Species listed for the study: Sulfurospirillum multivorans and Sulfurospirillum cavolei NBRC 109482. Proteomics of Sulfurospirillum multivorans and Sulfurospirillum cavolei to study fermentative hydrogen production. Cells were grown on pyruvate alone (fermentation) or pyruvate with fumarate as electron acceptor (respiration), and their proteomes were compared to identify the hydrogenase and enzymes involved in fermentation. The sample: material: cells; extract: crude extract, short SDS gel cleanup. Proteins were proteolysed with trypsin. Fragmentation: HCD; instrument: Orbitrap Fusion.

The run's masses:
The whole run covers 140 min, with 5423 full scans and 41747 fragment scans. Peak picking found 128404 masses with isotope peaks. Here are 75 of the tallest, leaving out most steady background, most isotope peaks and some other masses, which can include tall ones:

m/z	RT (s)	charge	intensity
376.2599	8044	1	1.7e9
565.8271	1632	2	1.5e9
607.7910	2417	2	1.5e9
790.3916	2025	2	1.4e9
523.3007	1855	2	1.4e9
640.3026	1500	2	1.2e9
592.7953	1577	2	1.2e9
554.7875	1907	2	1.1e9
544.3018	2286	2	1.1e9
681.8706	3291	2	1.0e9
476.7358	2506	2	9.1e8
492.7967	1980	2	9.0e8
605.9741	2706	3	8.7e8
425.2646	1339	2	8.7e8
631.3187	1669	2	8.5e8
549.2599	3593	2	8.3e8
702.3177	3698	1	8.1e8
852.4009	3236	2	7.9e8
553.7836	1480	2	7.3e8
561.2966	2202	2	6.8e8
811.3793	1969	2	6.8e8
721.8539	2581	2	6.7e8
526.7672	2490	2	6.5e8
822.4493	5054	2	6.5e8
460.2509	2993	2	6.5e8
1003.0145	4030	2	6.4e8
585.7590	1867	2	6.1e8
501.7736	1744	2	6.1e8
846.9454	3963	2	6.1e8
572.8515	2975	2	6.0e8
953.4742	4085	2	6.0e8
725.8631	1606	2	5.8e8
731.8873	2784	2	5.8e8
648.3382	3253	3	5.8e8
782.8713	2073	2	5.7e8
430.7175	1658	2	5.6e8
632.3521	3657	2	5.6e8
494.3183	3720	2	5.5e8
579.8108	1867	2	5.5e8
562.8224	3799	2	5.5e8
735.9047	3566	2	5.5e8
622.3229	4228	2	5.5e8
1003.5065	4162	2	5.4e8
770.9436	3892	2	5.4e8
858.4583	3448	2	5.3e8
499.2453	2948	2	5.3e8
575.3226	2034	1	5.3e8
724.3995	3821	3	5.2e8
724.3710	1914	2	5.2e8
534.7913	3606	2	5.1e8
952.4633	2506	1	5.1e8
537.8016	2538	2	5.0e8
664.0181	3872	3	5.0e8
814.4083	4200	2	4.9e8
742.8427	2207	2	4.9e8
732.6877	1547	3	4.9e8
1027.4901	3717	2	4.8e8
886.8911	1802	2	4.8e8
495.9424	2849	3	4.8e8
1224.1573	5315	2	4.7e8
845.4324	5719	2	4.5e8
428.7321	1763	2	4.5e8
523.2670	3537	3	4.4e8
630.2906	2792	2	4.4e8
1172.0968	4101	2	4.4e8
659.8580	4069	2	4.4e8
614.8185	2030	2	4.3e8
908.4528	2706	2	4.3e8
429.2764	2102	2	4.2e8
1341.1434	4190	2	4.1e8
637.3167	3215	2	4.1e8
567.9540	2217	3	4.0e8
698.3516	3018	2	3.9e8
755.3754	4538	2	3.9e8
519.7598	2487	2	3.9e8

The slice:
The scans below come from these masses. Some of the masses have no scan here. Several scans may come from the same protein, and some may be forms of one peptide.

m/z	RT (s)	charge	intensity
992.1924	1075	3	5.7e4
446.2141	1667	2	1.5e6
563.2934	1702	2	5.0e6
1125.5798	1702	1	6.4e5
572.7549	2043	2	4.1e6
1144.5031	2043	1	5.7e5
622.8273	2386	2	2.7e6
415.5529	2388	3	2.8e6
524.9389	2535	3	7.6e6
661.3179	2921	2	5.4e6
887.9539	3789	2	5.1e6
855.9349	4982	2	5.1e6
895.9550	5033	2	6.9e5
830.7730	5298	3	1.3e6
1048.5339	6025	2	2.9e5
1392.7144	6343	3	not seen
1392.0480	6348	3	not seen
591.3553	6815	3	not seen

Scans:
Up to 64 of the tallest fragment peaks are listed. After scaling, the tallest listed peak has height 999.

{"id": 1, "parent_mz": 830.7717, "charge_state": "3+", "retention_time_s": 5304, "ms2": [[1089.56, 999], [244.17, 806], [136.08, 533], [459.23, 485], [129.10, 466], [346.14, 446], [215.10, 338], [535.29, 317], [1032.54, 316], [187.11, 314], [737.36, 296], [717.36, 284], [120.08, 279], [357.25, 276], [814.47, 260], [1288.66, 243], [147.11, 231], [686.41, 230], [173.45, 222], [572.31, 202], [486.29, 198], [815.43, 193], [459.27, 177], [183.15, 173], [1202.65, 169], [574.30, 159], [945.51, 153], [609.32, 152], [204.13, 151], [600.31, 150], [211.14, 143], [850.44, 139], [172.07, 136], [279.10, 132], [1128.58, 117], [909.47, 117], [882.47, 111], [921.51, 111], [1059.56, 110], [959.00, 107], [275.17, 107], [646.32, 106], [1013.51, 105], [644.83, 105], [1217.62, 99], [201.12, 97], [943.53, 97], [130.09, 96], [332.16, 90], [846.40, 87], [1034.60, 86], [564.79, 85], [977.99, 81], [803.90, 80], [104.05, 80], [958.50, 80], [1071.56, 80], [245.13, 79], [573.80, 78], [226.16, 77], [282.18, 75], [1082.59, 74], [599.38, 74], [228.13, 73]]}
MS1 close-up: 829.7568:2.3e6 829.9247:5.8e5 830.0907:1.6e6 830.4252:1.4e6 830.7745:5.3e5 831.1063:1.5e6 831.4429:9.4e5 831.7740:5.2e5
Peptide call: DVMLIKDPFSAALGSMQSIELPK 99%
Source protein: Cell shape-determining protein MreB (mreB2, A0AA86AP75)
Fragment matches:
Imm-M: 104.05
Imm-F: 120.08
y1-H2O: 129.10
y1-NH3: 130.09
y1: 147.11
int. LP-CO: 183.15
a2: 187.11
int. SI: 201.12
int. LP: 211.14
b2: 215.10
y2-H2O: 226.16
y2: 244.17
int. ML: 245.13
int. PFS: 332.16
b3: 346.14
y3: 357.25
b4: 459.23
y4: 486.29
b10-H2O^2: 564.79
b5: 572.31
b10^2: 573.80
y5: 599.38
b11-H2O^2: 600.31
b11^2: 609.32
b12^2: 644.83
y6: 686.41
y7: 814.47
b7: 815.43
y8: 945.51
y9: 1032.54
b9: 1059.56
y10-H2O: 1071.56
y10: 1089.56
b10-H2O: 1128.58
y11: 1202.65
b11: 1217.62
b12: 1288.66

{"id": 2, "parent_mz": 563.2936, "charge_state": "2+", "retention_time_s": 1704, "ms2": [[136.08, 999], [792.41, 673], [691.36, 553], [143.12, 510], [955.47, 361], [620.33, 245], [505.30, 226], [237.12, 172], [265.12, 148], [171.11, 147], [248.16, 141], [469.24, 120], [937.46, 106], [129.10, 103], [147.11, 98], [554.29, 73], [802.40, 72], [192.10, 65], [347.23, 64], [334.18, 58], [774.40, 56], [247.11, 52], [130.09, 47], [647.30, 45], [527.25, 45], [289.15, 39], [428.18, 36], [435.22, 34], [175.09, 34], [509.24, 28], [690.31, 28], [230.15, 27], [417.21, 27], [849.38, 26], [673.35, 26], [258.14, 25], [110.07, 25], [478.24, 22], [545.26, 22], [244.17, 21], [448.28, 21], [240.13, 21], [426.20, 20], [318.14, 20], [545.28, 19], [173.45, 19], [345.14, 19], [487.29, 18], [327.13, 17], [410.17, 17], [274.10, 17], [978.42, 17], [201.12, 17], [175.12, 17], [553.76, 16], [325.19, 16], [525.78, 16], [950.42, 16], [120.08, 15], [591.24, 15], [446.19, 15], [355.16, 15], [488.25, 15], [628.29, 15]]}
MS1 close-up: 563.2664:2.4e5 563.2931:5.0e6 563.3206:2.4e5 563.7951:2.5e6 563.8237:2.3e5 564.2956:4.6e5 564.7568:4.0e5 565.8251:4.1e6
Peptide call: GLYTADGTVTK 99%
Source protein: Membrane protein (SMUL_0149, A0AA86AJ09)
Fragment matches:
y1-H2O: 129.10
y1-NH3: 130.09
Imm-Y: 136.08
a2: 143.12
y1: 147.11
b2: 171.11
int. TV: 201.12
y2-H2O: 230.15
int. YT-CO: 237.12
int. GTV-H2O: 240.13
int. YT-H2O: 247.11
y2: 248.16
int. GTV: 258.14
int. YT: 265.12
int. DGT: 274.10
b3: 334.18
int. TADG: 345.14
y3: 347.23
b4-H2O: 417.21
b4: 435.22
y4: 448.28
y9-H2O^2: 469.24
y9^2: 478.24
y5-H2O: 487.29
b5-H2O: 488.25
y5: 505.30
y10-H2O^2: 525.78
p-H2O^2: 554.29
y6: 620.33
y7-H2O: 673.35
y7: 691.36
y8-H2O: 774.40
y8: 792.41
y9-H2O: 937.46
y9: 955.47

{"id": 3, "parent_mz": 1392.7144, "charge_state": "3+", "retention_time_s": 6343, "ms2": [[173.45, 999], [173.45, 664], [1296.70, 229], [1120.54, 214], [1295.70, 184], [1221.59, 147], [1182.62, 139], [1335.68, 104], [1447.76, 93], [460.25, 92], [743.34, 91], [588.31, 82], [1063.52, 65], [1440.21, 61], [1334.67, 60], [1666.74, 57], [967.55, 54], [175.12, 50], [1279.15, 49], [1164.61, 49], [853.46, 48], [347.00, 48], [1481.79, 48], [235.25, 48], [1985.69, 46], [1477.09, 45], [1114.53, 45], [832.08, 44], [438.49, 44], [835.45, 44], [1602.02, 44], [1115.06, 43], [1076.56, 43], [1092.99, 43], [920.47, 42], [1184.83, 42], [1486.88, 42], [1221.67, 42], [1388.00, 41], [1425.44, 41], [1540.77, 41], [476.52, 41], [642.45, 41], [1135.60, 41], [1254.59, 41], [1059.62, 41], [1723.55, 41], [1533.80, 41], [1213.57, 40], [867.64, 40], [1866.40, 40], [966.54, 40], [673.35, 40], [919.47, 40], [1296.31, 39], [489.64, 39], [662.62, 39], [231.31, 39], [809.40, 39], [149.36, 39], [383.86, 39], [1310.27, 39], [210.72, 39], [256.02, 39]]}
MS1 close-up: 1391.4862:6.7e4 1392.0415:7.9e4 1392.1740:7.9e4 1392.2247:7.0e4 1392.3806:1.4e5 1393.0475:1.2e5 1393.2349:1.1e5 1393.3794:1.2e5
Peptide call: MVALTHSLLSELPPSFAQDIYDQGILLTGGSSMLQGLDR at M+2 90%
Source protein: Cell shape-determining protein MreB (mreB2, A0AA86AP75)
Fragment matches:
y1: 175.12
y4: 460.25
y5: 588.31
b8-H2O: 835.45
b8: 853.46
y8: 919.47
y8+i: 920.47
b9: 966.54
b9+i: 967.55
y10: 1063.52
y11: 1120.54
b11-H2O: 1164.61
b11: 1182.62
y12: 1221.59
b23^2: 1279.15
b12: 1295.70
b12+i: 1296.70
y13: 1334.67
y13+i: 1335.68
y27^2: 1440.21
y14: 1447.76

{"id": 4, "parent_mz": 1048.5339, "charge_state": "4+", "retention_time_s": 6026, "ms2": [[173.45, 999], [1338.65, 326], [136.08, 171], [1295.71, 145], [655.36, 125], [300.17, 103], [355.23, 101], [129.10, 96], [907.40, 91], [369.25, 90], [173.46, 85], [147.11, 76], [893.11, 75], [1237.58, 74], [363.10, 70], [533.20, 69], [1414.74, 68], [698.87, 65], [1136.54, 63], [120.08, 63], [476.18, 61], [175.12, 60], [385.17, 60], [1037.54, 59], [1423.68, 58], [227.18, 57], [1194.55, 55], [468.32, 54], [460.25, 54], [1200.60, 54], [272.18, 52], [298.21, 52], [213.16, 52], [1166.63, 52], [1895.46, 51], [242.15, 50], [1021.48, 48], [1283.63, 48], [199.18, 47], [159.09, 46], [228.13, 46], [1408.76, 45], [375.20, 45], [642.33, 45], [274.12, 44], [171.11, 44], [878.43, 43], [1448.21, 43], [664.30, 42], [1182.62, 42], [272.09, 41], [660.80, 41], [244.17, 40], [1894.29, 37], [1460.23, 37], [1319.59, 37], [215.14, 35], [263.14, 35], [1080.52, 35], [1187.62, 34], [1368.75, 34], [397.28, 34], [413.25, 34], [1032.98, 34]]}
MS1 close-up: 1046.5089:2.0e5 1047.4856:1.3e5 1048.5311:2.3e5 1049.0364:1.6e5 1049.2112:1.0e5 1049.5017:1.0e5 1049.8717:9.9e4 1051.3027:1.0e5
Peptide call: MVALTHSLLSELPPSFAQDIYDQGILLTGGSSM(+15.99)LQGLDR at M+1 60%
Source protein: Cell shape-determining protein MreB (mreB2, A0AA86AP75), if the peptide is right
Fragment matches:
Imm-F: 120.08
Imm-Y: 136.08
y1: 175.12
y4: 460.25
y11: 1136.54
b11: 1182.62
y12: 1237.58
b12: 1295.71
y27^2: 1448.21

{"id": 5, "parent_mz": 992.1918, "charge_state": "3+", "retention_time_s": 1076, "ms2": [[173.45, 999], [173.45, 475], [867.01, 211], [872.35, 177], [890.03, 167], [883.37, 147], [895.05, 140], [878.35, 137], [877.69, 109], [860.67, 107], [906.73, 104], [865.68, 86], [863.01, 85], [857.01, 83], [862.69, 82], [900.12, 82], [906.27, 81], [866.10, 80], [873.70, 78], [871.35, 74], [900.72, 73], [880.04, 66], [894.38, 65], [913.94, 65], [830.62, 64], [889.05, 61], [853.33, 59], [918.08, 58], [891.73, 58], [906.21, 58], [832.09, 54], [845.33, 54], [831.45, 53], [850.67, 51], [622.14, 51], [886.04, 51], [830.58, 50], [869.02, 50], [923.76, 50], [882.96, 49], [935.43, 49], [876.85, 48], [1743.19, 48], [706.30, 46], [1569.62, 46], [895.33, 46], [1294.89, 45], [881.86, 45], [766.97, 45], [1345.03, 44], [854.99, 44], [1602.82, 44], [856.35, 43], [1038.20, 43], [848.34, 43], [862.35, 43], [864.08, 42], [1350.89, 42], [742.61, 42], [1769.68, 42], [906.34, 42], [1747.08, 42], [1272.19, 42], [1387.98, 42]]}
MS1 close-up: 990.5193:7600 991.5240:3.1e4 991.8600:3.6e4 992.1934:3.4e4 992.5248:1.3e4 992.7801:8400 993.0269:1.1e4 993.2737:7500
Peptide call: no reliable match

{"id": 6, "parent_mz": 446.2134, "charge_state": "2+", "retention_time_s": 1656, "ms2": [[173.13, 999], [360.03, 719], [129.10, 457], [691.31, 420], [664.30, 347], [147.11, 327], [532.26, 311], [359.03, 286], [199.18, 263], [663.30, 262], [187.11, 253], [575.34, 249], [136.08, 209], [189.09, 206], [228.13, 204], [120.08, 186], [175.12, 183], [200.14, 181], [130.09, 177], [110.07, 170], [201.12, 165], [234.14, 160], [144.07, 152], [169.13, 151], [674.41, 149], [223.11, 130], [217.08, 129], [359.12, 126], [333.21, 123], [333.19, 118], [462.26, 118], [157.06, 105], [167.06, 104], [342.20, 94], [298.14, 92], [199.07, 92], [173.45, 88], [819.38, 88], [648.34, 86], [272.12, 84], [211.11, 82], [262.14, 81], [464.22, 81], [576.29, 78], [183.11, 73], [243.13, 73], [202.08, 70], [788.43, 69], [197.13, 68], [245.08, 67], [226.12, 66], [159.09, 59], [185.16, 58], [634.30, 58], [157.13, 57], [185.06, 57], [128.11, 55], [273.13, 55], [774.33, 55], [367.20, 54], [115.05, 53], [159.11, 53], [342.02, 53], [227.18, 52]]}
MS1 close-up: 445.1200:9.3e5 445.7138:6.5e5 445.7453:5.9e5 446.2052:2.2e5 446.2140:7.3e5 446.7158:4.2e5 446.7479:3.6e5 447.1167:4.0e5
Peptide call: SIDENWK 75%
Source protein: Membrane protein (SMUL_0149, A0AA86AJ09), if the peptide is right
Fragment matches:
y1-H2O: 129.10
y1-NH3: 130.09
y1: 147.11
Imm-W: 159.09
a2: 173.13
b2-H2O: 183.11
b2: 201.12
b3-H2O: 298.14
y2: 333.19
int. DEN: 359.12
y5: 691.31
Further peaks fit a co-eluting peptide: DTVIEVSK, charge 2, m/z 445.74; its peaks: b2 217.08, y2 234.14, y3 333.21, y4 462.26, y5 575.34, y6 674.41

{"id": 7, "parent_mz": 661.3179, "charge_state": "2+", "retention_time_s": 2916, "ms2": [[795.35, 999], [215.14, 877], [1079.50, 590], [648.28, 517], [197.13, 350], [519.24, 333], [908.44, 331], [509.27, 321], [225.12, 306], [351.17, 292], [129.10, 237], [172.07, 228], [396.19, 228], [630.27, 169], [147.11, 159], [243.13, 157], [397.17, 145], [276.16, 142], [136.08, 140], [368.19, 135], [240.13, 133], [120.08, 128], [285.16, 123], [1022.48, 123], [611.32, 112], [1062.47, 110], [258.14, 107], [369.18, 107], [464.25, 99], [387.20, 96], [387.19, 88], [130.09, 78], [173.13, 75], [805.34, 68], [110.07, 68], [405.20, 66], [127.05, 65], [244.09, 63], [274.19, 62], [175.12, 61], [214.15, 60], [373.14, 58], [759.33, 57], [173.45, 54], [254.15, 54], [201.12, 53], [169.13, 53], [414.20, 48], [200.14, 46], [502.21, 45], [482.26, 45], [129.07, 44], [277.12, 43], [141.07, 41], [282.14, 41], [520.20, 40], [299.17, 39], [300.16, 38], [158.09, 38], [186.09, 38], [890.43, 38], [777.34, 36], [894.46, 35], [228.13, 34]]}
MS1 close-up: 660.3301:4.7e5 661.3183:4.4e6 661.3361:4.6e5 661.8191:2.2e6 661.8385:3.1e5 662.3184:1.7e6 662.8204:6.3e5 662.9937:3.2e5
Peptide call: ELGNLFENEEK 99%
Source protein: Cell shape-determining protein MreB (mreB2, A0AA86AP75)
Fragment matches:
Imm-F: 120.08
y1-H2O: 129.10
y1-NH3: 130.09
y1: 147.11
int. GN: 172.07
int. NL-CO: 200.14
a2: 215.14
b2-H2O: 225.12
int. NL: 228.13
b2: 243.13
int. EN: 244.09
y2-H2O: 258.14
y2: 276.16
int. FE: 277.12
b3-H2O: 282.14
int. LGN: 285.16
b3: 300.16
int. ENE: 373.14
y3-H2O: 387.19
b4-H2O: 396.19
b4-NH3: 397.17
y3: 405.20
b4: 414.20
y4-NH3: 502.21
b5-H2O: 509.27
y4: 519.24
int. FENE: 520.20
y5-H2O: 630.27
y5: 648.28
y6-H2O: 777.34
y6: 795.35
y7-H2O: 890.43
y7: 908.44
y8: 1022.48
y9-NH3: 1062.47
y9: 1079.50

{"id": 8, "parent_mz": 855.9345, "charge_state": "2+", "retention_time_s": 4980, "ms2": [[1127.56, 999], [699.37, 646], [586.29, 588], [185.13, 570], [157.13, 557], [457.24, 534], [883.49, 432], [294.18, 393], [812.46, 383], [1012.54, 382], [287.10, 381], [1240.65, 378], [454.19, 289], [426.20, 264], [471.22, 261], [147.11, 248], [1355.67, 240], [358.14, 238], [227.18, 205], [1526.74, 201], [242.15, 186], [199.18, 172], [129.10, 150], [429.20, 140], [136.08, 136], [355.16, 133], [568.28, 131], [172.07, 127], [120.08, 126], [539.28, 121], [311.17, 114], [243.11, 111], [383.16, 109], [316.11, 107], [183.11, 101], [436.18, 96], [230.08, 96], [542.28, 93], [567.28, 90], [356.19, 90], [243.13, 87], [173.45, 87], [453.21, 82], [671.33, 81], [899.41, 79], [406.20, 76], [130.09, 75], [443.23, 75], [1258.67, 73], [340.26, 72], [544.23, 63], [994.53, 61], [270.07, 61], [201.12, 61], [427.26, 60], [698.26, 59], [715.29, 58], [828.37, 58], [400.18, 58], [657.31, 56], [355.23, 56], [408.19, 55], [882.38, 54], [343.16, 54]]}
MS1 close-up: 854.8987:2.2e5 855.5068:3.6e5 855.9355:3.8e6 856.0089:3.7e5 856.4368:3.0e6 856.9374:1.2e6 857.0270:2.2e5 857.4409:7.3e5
Peptide call: LAGNDLDEAIIEYFK 99%
Source protein: Cell shape-determining protein MreB (mreB2, A0AA86AP75)
Fragment matches:
Imm-F: 120.08
y1-H2O: 129.10
y1-NH3: 130.09
Imm-Y: 136.08
y1: 147.11
a2: 157.13
int. GN: 172.07
b2: 185.13
int. II-CO: 199.18
int. II: 227.18
int. ND: 230.08
b3: 242.15
int. AGN: 243.11
int. IE: 243.13
int. GND: 287.10
y2: 294.18
int. DEA: 316.11
int. NDL: 343.16
b4: 356.19
int. AGND: 358.14
int. GNDL: 400.18
int. IEY: 406.20
int. EAII: 427.26
int. LDEA: 429.20
a5: 443.23
b5-H2O: 453.21
b5-NH3: 454.19
y3: 457.24
b5: 471.22
b6-NH3: 567.28
y4-H2O: 568.28
y4: 586.29
y5: 699.37
y6: 812.46
b8: 828.37
b9-NH3: 882.38
y7: 883.49
b9: 899.41
y8-H2O: 994.53
y8: 1012.54
y9: 1127.56
y10: 1240.65
y11: 1355.67
y13: 1526.74

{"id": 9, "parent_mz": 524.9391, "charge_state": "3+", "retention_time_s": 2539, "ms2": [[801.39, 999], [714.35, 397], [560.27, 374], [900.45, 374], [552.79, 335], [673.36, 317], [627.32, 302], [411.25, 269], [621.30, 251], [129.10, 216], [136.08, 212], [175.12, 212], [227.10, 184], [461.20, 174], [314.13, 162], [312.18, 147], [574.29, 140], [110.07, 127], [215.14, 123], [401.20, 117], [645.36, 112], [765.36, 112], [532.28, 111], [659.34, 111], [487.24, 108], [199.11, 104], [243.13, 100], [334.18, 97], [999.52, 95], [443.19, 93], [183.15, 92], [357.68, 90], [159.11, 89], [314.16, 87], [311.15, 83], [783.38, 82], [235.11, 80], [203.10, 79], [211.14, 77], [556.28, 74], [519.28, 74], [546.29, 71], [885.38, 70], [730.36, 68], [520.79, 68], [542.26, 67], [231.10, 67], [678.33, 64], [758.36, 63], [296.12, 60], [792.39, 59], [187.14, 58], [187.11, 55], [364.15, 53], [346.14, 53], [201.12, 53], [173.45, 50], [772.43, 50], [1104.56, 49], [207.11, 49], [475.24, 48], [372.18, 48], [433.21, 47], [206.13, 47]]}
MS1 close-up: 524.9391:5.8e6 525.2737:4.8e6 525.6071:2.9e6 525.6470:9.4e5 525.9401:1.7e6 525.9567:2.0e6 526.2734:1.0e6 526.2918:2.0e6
Peptide call: LPESFVVSSTDVHR 99%
Source protein: Cell shape-determining protein MreB (mreB2, A0AA86AP75)
Fragment matches:
Imm-H: 110.07
int. VS-CO: 159.11
y1: 175.12
a2: 183.15
int. VS: 187.11
int. PE-CO: 199.11
y3^2: 206.13
int. SF-CO: 207.11
b2: 211.14
int. PE: 227.10
int. SF: 235.11
int. PES-H2O: 296.12
y2: 312.18
int. PES: 314.13
y5^2: 314.16
int. SFV: 334.18
int. ESF-H2O: 346.14
y6^2: 357.68
int. ESF: 364.15
y7^2: 401.20
y3: 411.25
int. PESF: 461.20
y13^3: 487.24
a5: 546.29
b5-H2O: 556.28
int. PESFV: 560.27
b5: 574.29
y5: 627.32
a6: 645.36
int. PESFVV: 659.34
b6: 673.36
y6: 714.35
y13^2: 730.36
b7: 772.43
y7-H2O: 783.38
y7: 801.39
y8: 900.45
y9: 999.52

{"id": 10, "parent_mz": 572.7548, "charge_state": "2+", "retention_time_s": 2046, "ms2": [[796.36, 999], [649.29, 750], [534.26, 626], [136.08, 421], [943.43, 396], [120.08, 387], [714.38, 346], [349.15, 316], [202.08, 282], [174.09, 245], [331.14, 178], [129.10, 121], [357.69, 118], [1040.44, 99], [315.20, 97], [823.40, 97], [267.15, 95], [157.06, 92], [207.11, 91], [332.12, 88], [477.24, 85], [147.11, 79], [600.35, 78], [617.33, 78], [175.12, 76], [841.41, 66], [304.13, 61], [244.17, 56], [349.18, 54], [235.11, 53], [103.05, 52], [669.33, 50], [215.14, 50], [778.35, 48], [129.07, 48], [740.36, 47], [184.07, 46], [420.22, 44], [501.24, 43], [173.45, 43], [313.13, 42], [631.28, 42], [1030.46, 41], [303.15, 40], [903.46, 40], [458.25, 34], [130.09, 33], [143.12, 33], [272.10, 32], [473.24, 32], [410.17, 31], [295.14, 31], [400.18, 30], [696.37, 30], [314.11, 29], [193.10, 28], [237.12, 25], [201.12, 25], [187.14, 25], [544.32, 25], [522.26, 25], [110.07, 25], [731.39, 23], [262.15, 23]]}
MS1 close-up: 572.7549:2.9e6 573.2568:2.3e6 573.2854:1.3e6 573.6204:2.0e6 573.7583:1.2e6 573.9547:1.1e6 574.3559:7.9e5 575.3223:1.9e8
Peptide call: NSFFDGGASSR 99%
Source protein: Cell shape-determining protein MreB (mreB2, A0AA86AP75)
Fragment matches:
Imm-F: 120.08
int. GA: 129.07
a2: 174.09
y1: 175.12
b2-H2O: 184.07
b2: 202.08
int. SF-CO: 207.11
int. SF: 235.11
y2: 262.15
int. FF-CO: 267.15
int. FF: 295.14
b3-H2O: 331.14
b3-NH3: 332.12
b3: 349.15
y3: 349.18
int. FFD: 410.17
y4: 420.22
y5: 477.24
y6: 534.26
y7-H2O: 631.28
y7: 649.29
y8-H2O: 778.35
y8: 796.36
y9: 943.43
y10: 1030.46

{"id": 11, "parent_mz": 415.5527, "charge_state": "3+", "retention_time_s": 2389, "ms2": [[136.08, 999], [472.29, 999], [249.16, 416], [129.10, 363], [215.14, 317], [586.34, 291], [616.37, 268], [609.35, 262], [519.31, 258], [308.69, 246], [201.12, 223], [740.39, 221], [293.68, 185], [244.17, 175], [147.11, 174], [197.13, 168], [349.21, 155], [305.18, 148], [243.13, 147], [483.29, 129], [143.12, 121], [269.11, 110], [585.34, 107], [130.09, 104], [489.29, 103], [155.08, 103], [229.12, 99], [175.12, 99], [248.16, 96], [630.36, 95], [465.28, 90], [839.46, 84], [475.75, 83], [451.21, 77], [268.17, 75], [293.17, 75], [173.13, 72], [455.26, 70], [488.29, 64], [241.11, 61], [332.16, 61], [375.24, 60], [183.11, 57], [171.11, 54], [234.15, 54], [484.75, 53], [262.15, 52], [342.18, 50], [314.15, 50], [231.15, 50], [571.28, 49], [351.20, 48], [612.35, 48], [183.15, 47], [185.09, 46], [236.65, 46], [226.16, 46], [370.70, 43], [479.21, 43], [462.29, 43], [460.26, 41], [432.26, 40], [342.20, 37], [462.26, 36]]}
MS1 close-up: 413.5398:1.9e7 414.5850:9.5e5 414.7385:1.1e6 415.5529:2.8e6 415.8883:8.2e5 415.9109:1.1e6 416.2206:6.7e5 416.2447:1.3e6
Peptide call: YIEVMHPLSR 99%
Source protein: Cell shape-determining protein MreB (mreB2, A0AA86AP75)
Fragment matches:
Imm-Y: 136.08
int. LS-CO: 173.13
y1: 175.12
int. LS-H2O: 183.11
int. LS: 201.12
int. IE-CO: 215.14
int. EV: 229.12
y4^2: 236.65
int. MH-CO: 241.11
int. IE: 243.13
a2: 249.16
y2: 262.15
int. MH: 269.11
y5^2: 305.18
int. IEV: 342.20
y6^2: 370.70
y3: 375.24
y4-NH3: 455.26
y4: 472.29
y8-H2O^2: 475.75
y8^2: 484.75
y5: 609.35
y6: 740.39
y7: 839.46
Further peaks fit a co-eluting peptide: GLKPSFPGITTK, charge 3, m/z 415.91; its peaks: y1 147.11, b2 171.11, y2 248.16, y3 349.21, y4 462.29, b5 483.29, y5 519.31, y6 616.37, b6 630.36

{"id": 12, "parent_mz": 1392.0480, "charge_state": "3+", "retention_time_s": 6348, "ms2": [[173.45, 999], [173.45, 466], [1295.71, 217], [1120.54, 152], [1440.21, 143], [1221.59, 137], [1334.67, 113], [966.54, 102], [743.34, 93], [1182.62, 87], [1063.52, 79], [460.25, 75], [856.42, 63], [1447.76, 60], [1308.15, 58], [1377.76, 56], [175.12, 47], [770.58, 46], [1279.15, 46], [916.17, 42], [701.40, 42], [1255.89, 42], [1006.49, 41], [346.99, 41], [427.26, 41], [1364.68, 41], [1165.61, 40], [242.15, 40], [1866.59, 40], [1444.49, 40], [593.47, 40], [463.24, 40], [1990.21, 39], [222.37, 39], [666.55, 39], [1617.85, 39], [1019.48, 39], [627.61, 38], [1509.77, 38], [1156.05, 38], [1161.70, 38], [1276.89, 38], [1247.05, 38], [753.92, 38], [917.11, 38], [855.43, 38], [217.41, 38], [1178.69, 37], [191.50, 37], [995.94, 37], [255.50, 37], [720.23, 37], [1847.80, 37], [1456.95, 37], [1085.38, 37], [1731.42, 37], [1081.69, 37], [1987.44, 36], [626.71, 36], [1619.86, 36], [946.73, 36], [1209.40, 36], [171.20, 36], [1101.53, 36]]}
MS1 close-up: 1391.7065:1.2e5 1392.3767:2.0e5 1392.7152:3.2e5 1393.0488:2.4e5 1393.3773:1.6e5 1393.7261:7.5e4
Peptide call: MVALTHSLLSELPPSFAQDIYDQGILLTGGSSMLQGLDR 90%
Source protein: Cell shape-determining protein MreB (mreB2, A0AA86AP75)
Fragment matches:
y1: 175.12
y4: 460.25
y6: 701.40
b9: 966.54
y9: 1006.49
y10: 1063.52
y11: 1120.54
b11: 1182.62
y12: 1221.59
b23^2: 1279.15
b12: 1295.71
y13: 1334.67
y27^2: 1440.21
y14: 1447.76
y16: 1617.85

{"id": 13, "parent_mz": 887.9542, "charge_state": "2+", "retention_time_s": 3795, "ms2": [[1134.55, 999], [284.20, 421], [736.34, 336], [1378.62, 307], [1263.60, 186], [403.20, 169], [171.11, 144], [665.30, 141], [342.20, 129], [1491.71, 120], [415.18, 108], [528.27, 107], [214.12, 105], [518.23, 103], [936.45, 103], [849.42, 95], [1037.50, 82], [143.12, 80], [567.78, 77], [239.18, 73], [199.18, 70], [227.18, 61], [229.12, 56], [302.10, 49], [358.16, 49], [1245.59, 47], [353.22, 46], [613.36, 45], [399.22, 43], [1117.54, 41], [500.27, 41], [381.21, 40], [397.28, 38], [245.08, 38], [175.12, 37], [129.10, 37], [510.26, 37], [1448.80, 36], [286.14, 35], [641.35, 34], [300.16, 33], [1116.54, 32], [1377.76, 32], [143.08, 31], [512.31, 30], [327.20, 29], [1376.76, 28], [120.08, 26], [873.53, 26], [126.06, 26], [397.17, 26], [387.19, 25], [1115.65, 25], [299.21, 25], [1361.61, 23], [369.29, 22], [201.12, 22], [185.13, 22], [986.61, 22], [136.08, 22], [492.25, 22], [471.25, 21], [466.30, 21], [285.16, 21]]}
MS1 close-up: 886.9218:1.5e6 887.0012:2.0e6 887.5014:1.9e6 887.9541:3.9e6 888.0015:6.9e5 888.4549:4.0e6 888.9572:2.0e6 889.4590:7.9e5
Peptide call: GIILDEPTSIAFDNNR 99%
Source protein: Cell shape-determining protein MreB (mreB2, A0AA86AP75)
Fragment matches:
Imm-F: 120.08
a2: 143.12
b2: 171.11
y1: 175.12
int. IA: 185.13
int. II-CO: 199.18
int. SI: 201.12
int. II: 227.18
int. LD: 229.12
int. DE: 245.08
b3: 284.20
int. PTS: 286.14
int. ILD: 342.20
int. LDE: 358.16
a4: 369.29
b4: 397.28
int. PTSI: 399.22
y3: 403.20
int. EPTS: 415.18
int. ILDE: 471.25
b5: 512.31
y4: 518.23
y10^2: 567.78
a6: 613.36
b6: 641.35
y5: 665.30
y6: 736.34
y7: 849.42
y8: 936.45
y9: 1037.50
y10-H2O: 1116.54
y10-NH3: 1117.54
y10: 1134.55
y11-H2O: 1245.59
y11: 1263.60
y12-NH3: 1361.61
y12: 1378.62
y13: 1491.71

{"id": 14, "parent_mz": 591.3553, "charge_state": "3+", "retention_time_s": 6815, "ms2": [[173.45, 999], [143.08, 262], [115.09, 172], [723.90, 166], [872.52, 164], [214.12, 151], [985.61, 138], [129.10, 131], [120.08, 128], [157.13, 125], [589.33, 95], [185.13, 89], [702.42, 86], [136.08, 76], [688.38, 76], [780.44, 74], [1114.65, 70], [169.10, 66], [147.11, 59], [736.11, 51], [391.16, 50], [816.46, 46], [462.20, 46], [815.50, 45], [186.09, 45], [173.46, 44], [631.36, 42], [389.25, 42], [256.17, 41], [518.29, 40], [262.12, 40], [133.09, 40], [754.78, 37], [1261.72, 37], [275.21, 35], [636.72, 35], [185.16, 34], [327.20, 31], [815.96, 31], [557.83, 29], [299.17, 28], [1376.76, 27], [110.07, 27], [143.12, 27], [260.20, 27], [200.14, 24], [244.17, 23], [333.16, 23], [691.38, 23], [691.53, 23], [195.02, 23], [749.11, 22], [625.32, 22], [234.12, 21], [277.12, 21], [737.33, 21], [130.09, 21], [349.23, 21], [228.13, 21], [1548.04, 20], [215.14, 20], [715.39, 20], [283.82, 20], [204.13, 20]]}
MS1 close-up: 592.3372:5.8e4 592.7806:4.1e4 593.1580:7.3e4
Peptide call: unidentified

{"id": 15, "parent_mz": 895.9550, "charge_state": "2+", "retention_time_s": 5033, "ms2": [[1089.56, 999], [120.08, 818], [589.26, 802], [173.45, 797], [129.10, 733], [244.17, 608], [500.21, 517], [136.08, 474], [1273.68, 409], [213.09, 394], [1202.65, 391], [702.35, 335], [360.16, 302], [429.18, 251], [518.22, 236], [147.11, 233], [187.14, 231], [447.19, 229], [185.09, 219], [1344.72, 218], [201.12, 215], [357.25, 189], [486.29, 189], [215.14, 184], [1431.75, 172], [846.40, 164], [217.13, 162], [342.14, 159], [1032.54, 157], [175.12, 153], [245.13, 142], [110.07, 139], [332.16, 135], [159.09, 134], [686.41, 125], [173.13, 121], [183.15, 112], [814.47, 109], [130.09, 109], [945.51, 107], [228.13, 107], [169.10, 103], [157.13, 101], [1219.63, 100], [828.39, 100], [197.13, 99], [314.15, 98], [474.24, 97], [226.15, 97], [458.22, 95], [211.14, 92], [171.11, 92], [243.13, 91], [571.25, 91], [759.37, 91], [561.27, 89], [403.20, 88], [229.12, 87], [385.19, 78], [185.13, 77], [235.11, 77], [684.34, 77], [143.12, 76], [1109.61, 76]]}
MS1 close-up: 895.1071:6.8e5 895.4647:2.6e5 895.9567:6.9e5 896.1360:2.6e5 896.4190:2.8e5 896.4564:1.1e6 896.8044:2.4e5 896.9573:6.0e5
Compared with scan 1, this peptide measures about 699.40 Da lighter. Recurring here: scan 1's y3, y4, y6, y7, y8, y9, y10 and y11. Shifted by that mass: scan 1's b9 to 360.16 (b3 here), b11 to 518.22 (b5 here), b12 to 589.26 (b6 here).
Peptide call: DPFSAALGSMQSIELPK 99%
Source protein: Cell shape-determining protein MreB (mreB2, A0AA86AP75)
Fragment matches:
Imm-F: 120.08
y1-H2O: 129.10
y1-NH3: 130.09
int. LG-CO: 143.12
y1: 147.11
int. AL-CO: 157.13
int. LG: 171.11
int. SI-CO: 173.13
int. LP-CO: 183.15
a2: 185.09
int. AL: 185.13
int. SI: 201.12
int. LP: 211.14
b2: 213.09
int. IE-CO: 215.14
int. PF-CO: 217.13
y2-H2O: 226.15
int. FS: 235.11
int. IE: 243.13
y2: 244.17
int. PF: 245.13
a3: 332.16
b3-H2O: 342.14
y3: 357.25
b3: 360.16
int. PFSA: 403.20
b4-H2O: 429.18
b4: 447.19
int. QSIE: 458.22
int. PFSAA: 474.24
y4: 486.29
b5-H2O: 500.21
b5: 518.22
a6: 561.27
b6-H2O: 571.25
b6: 589.26
b7-H2O: 684.34
y6: 686.41
b7: 702.35
b8: 759.37
y7: 814.47
b9-H2O: 828.39
b9: 846.40
y8: 945.51
y9: 1032.54
y10: 1089.56
y11: 1202.65
y12: 1273.68
y13: 1344.72
y14: 1431.75

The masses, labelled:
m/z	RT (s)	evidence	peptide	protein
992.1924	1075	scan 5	unassigned	-
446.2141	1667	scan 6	SIDENWK (uncertain)	Membrane protein (A0AA86AJ09), if the peptide is right
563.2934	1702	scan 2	GLYTADGTVTK	Membrane protein (A0AA86AJ09)
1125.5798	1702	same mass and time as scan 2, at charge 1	GLYTADGTVTK	Membrane protein (A0AA86AJ09)
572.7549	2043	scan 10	NSFFDGGASSR	mreB2
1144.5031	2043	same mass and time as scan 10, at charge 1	NSFFDGGASSR	mreB2
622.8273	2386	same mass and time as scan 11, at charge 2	YIEVMHPLSR	mreB2
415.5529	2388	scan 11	YIEVMHPLSR	mreB2
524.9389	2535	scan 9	LPESFVVSSTDVHR	mreB2
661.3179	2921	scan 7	ELGNLFENEEK	mreB2
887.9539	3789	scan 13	GIILDEPTSIAFDNNR	mreB2
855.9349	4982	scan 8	LAGNDLDEAIIEYFK	mreB2
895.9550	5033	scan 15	DPFSAALGSMQSIELPK	mreB2
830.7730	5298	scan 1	DVMLIKDPFSAALGSMQSIELPK	mreB2
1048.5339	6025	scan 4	MVALTHSLLSELPPSFAQDIYDQGILLTGGSSM(+15.99)LQGLDR at M+1 (uncertain)	mreB2, if the peptide is right
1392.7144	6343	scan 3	MVALTHSLLSELPPSFAQDIYDQGILLTGGSSMLQGLDR at M+2	mreB2
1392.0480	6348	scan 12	MVALTHSLLSELPPSFAQDIYDQGILLTGGSSMLQGLDR	mreB2
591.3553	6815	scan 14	unassigned	-

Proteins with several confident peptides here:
- Scans 1, 3, 7, 8, 9, 10, 11, 12, 13 and 15: 9 peptides of Cell shape-determining protein MreB (mreB2, A0AA86AP75). These scans cover residues 28-54, 63-72, 129-151, 181-195, 213-223, 236-249 and 258-296 of its 335 residues. Scan 4 may belong here too.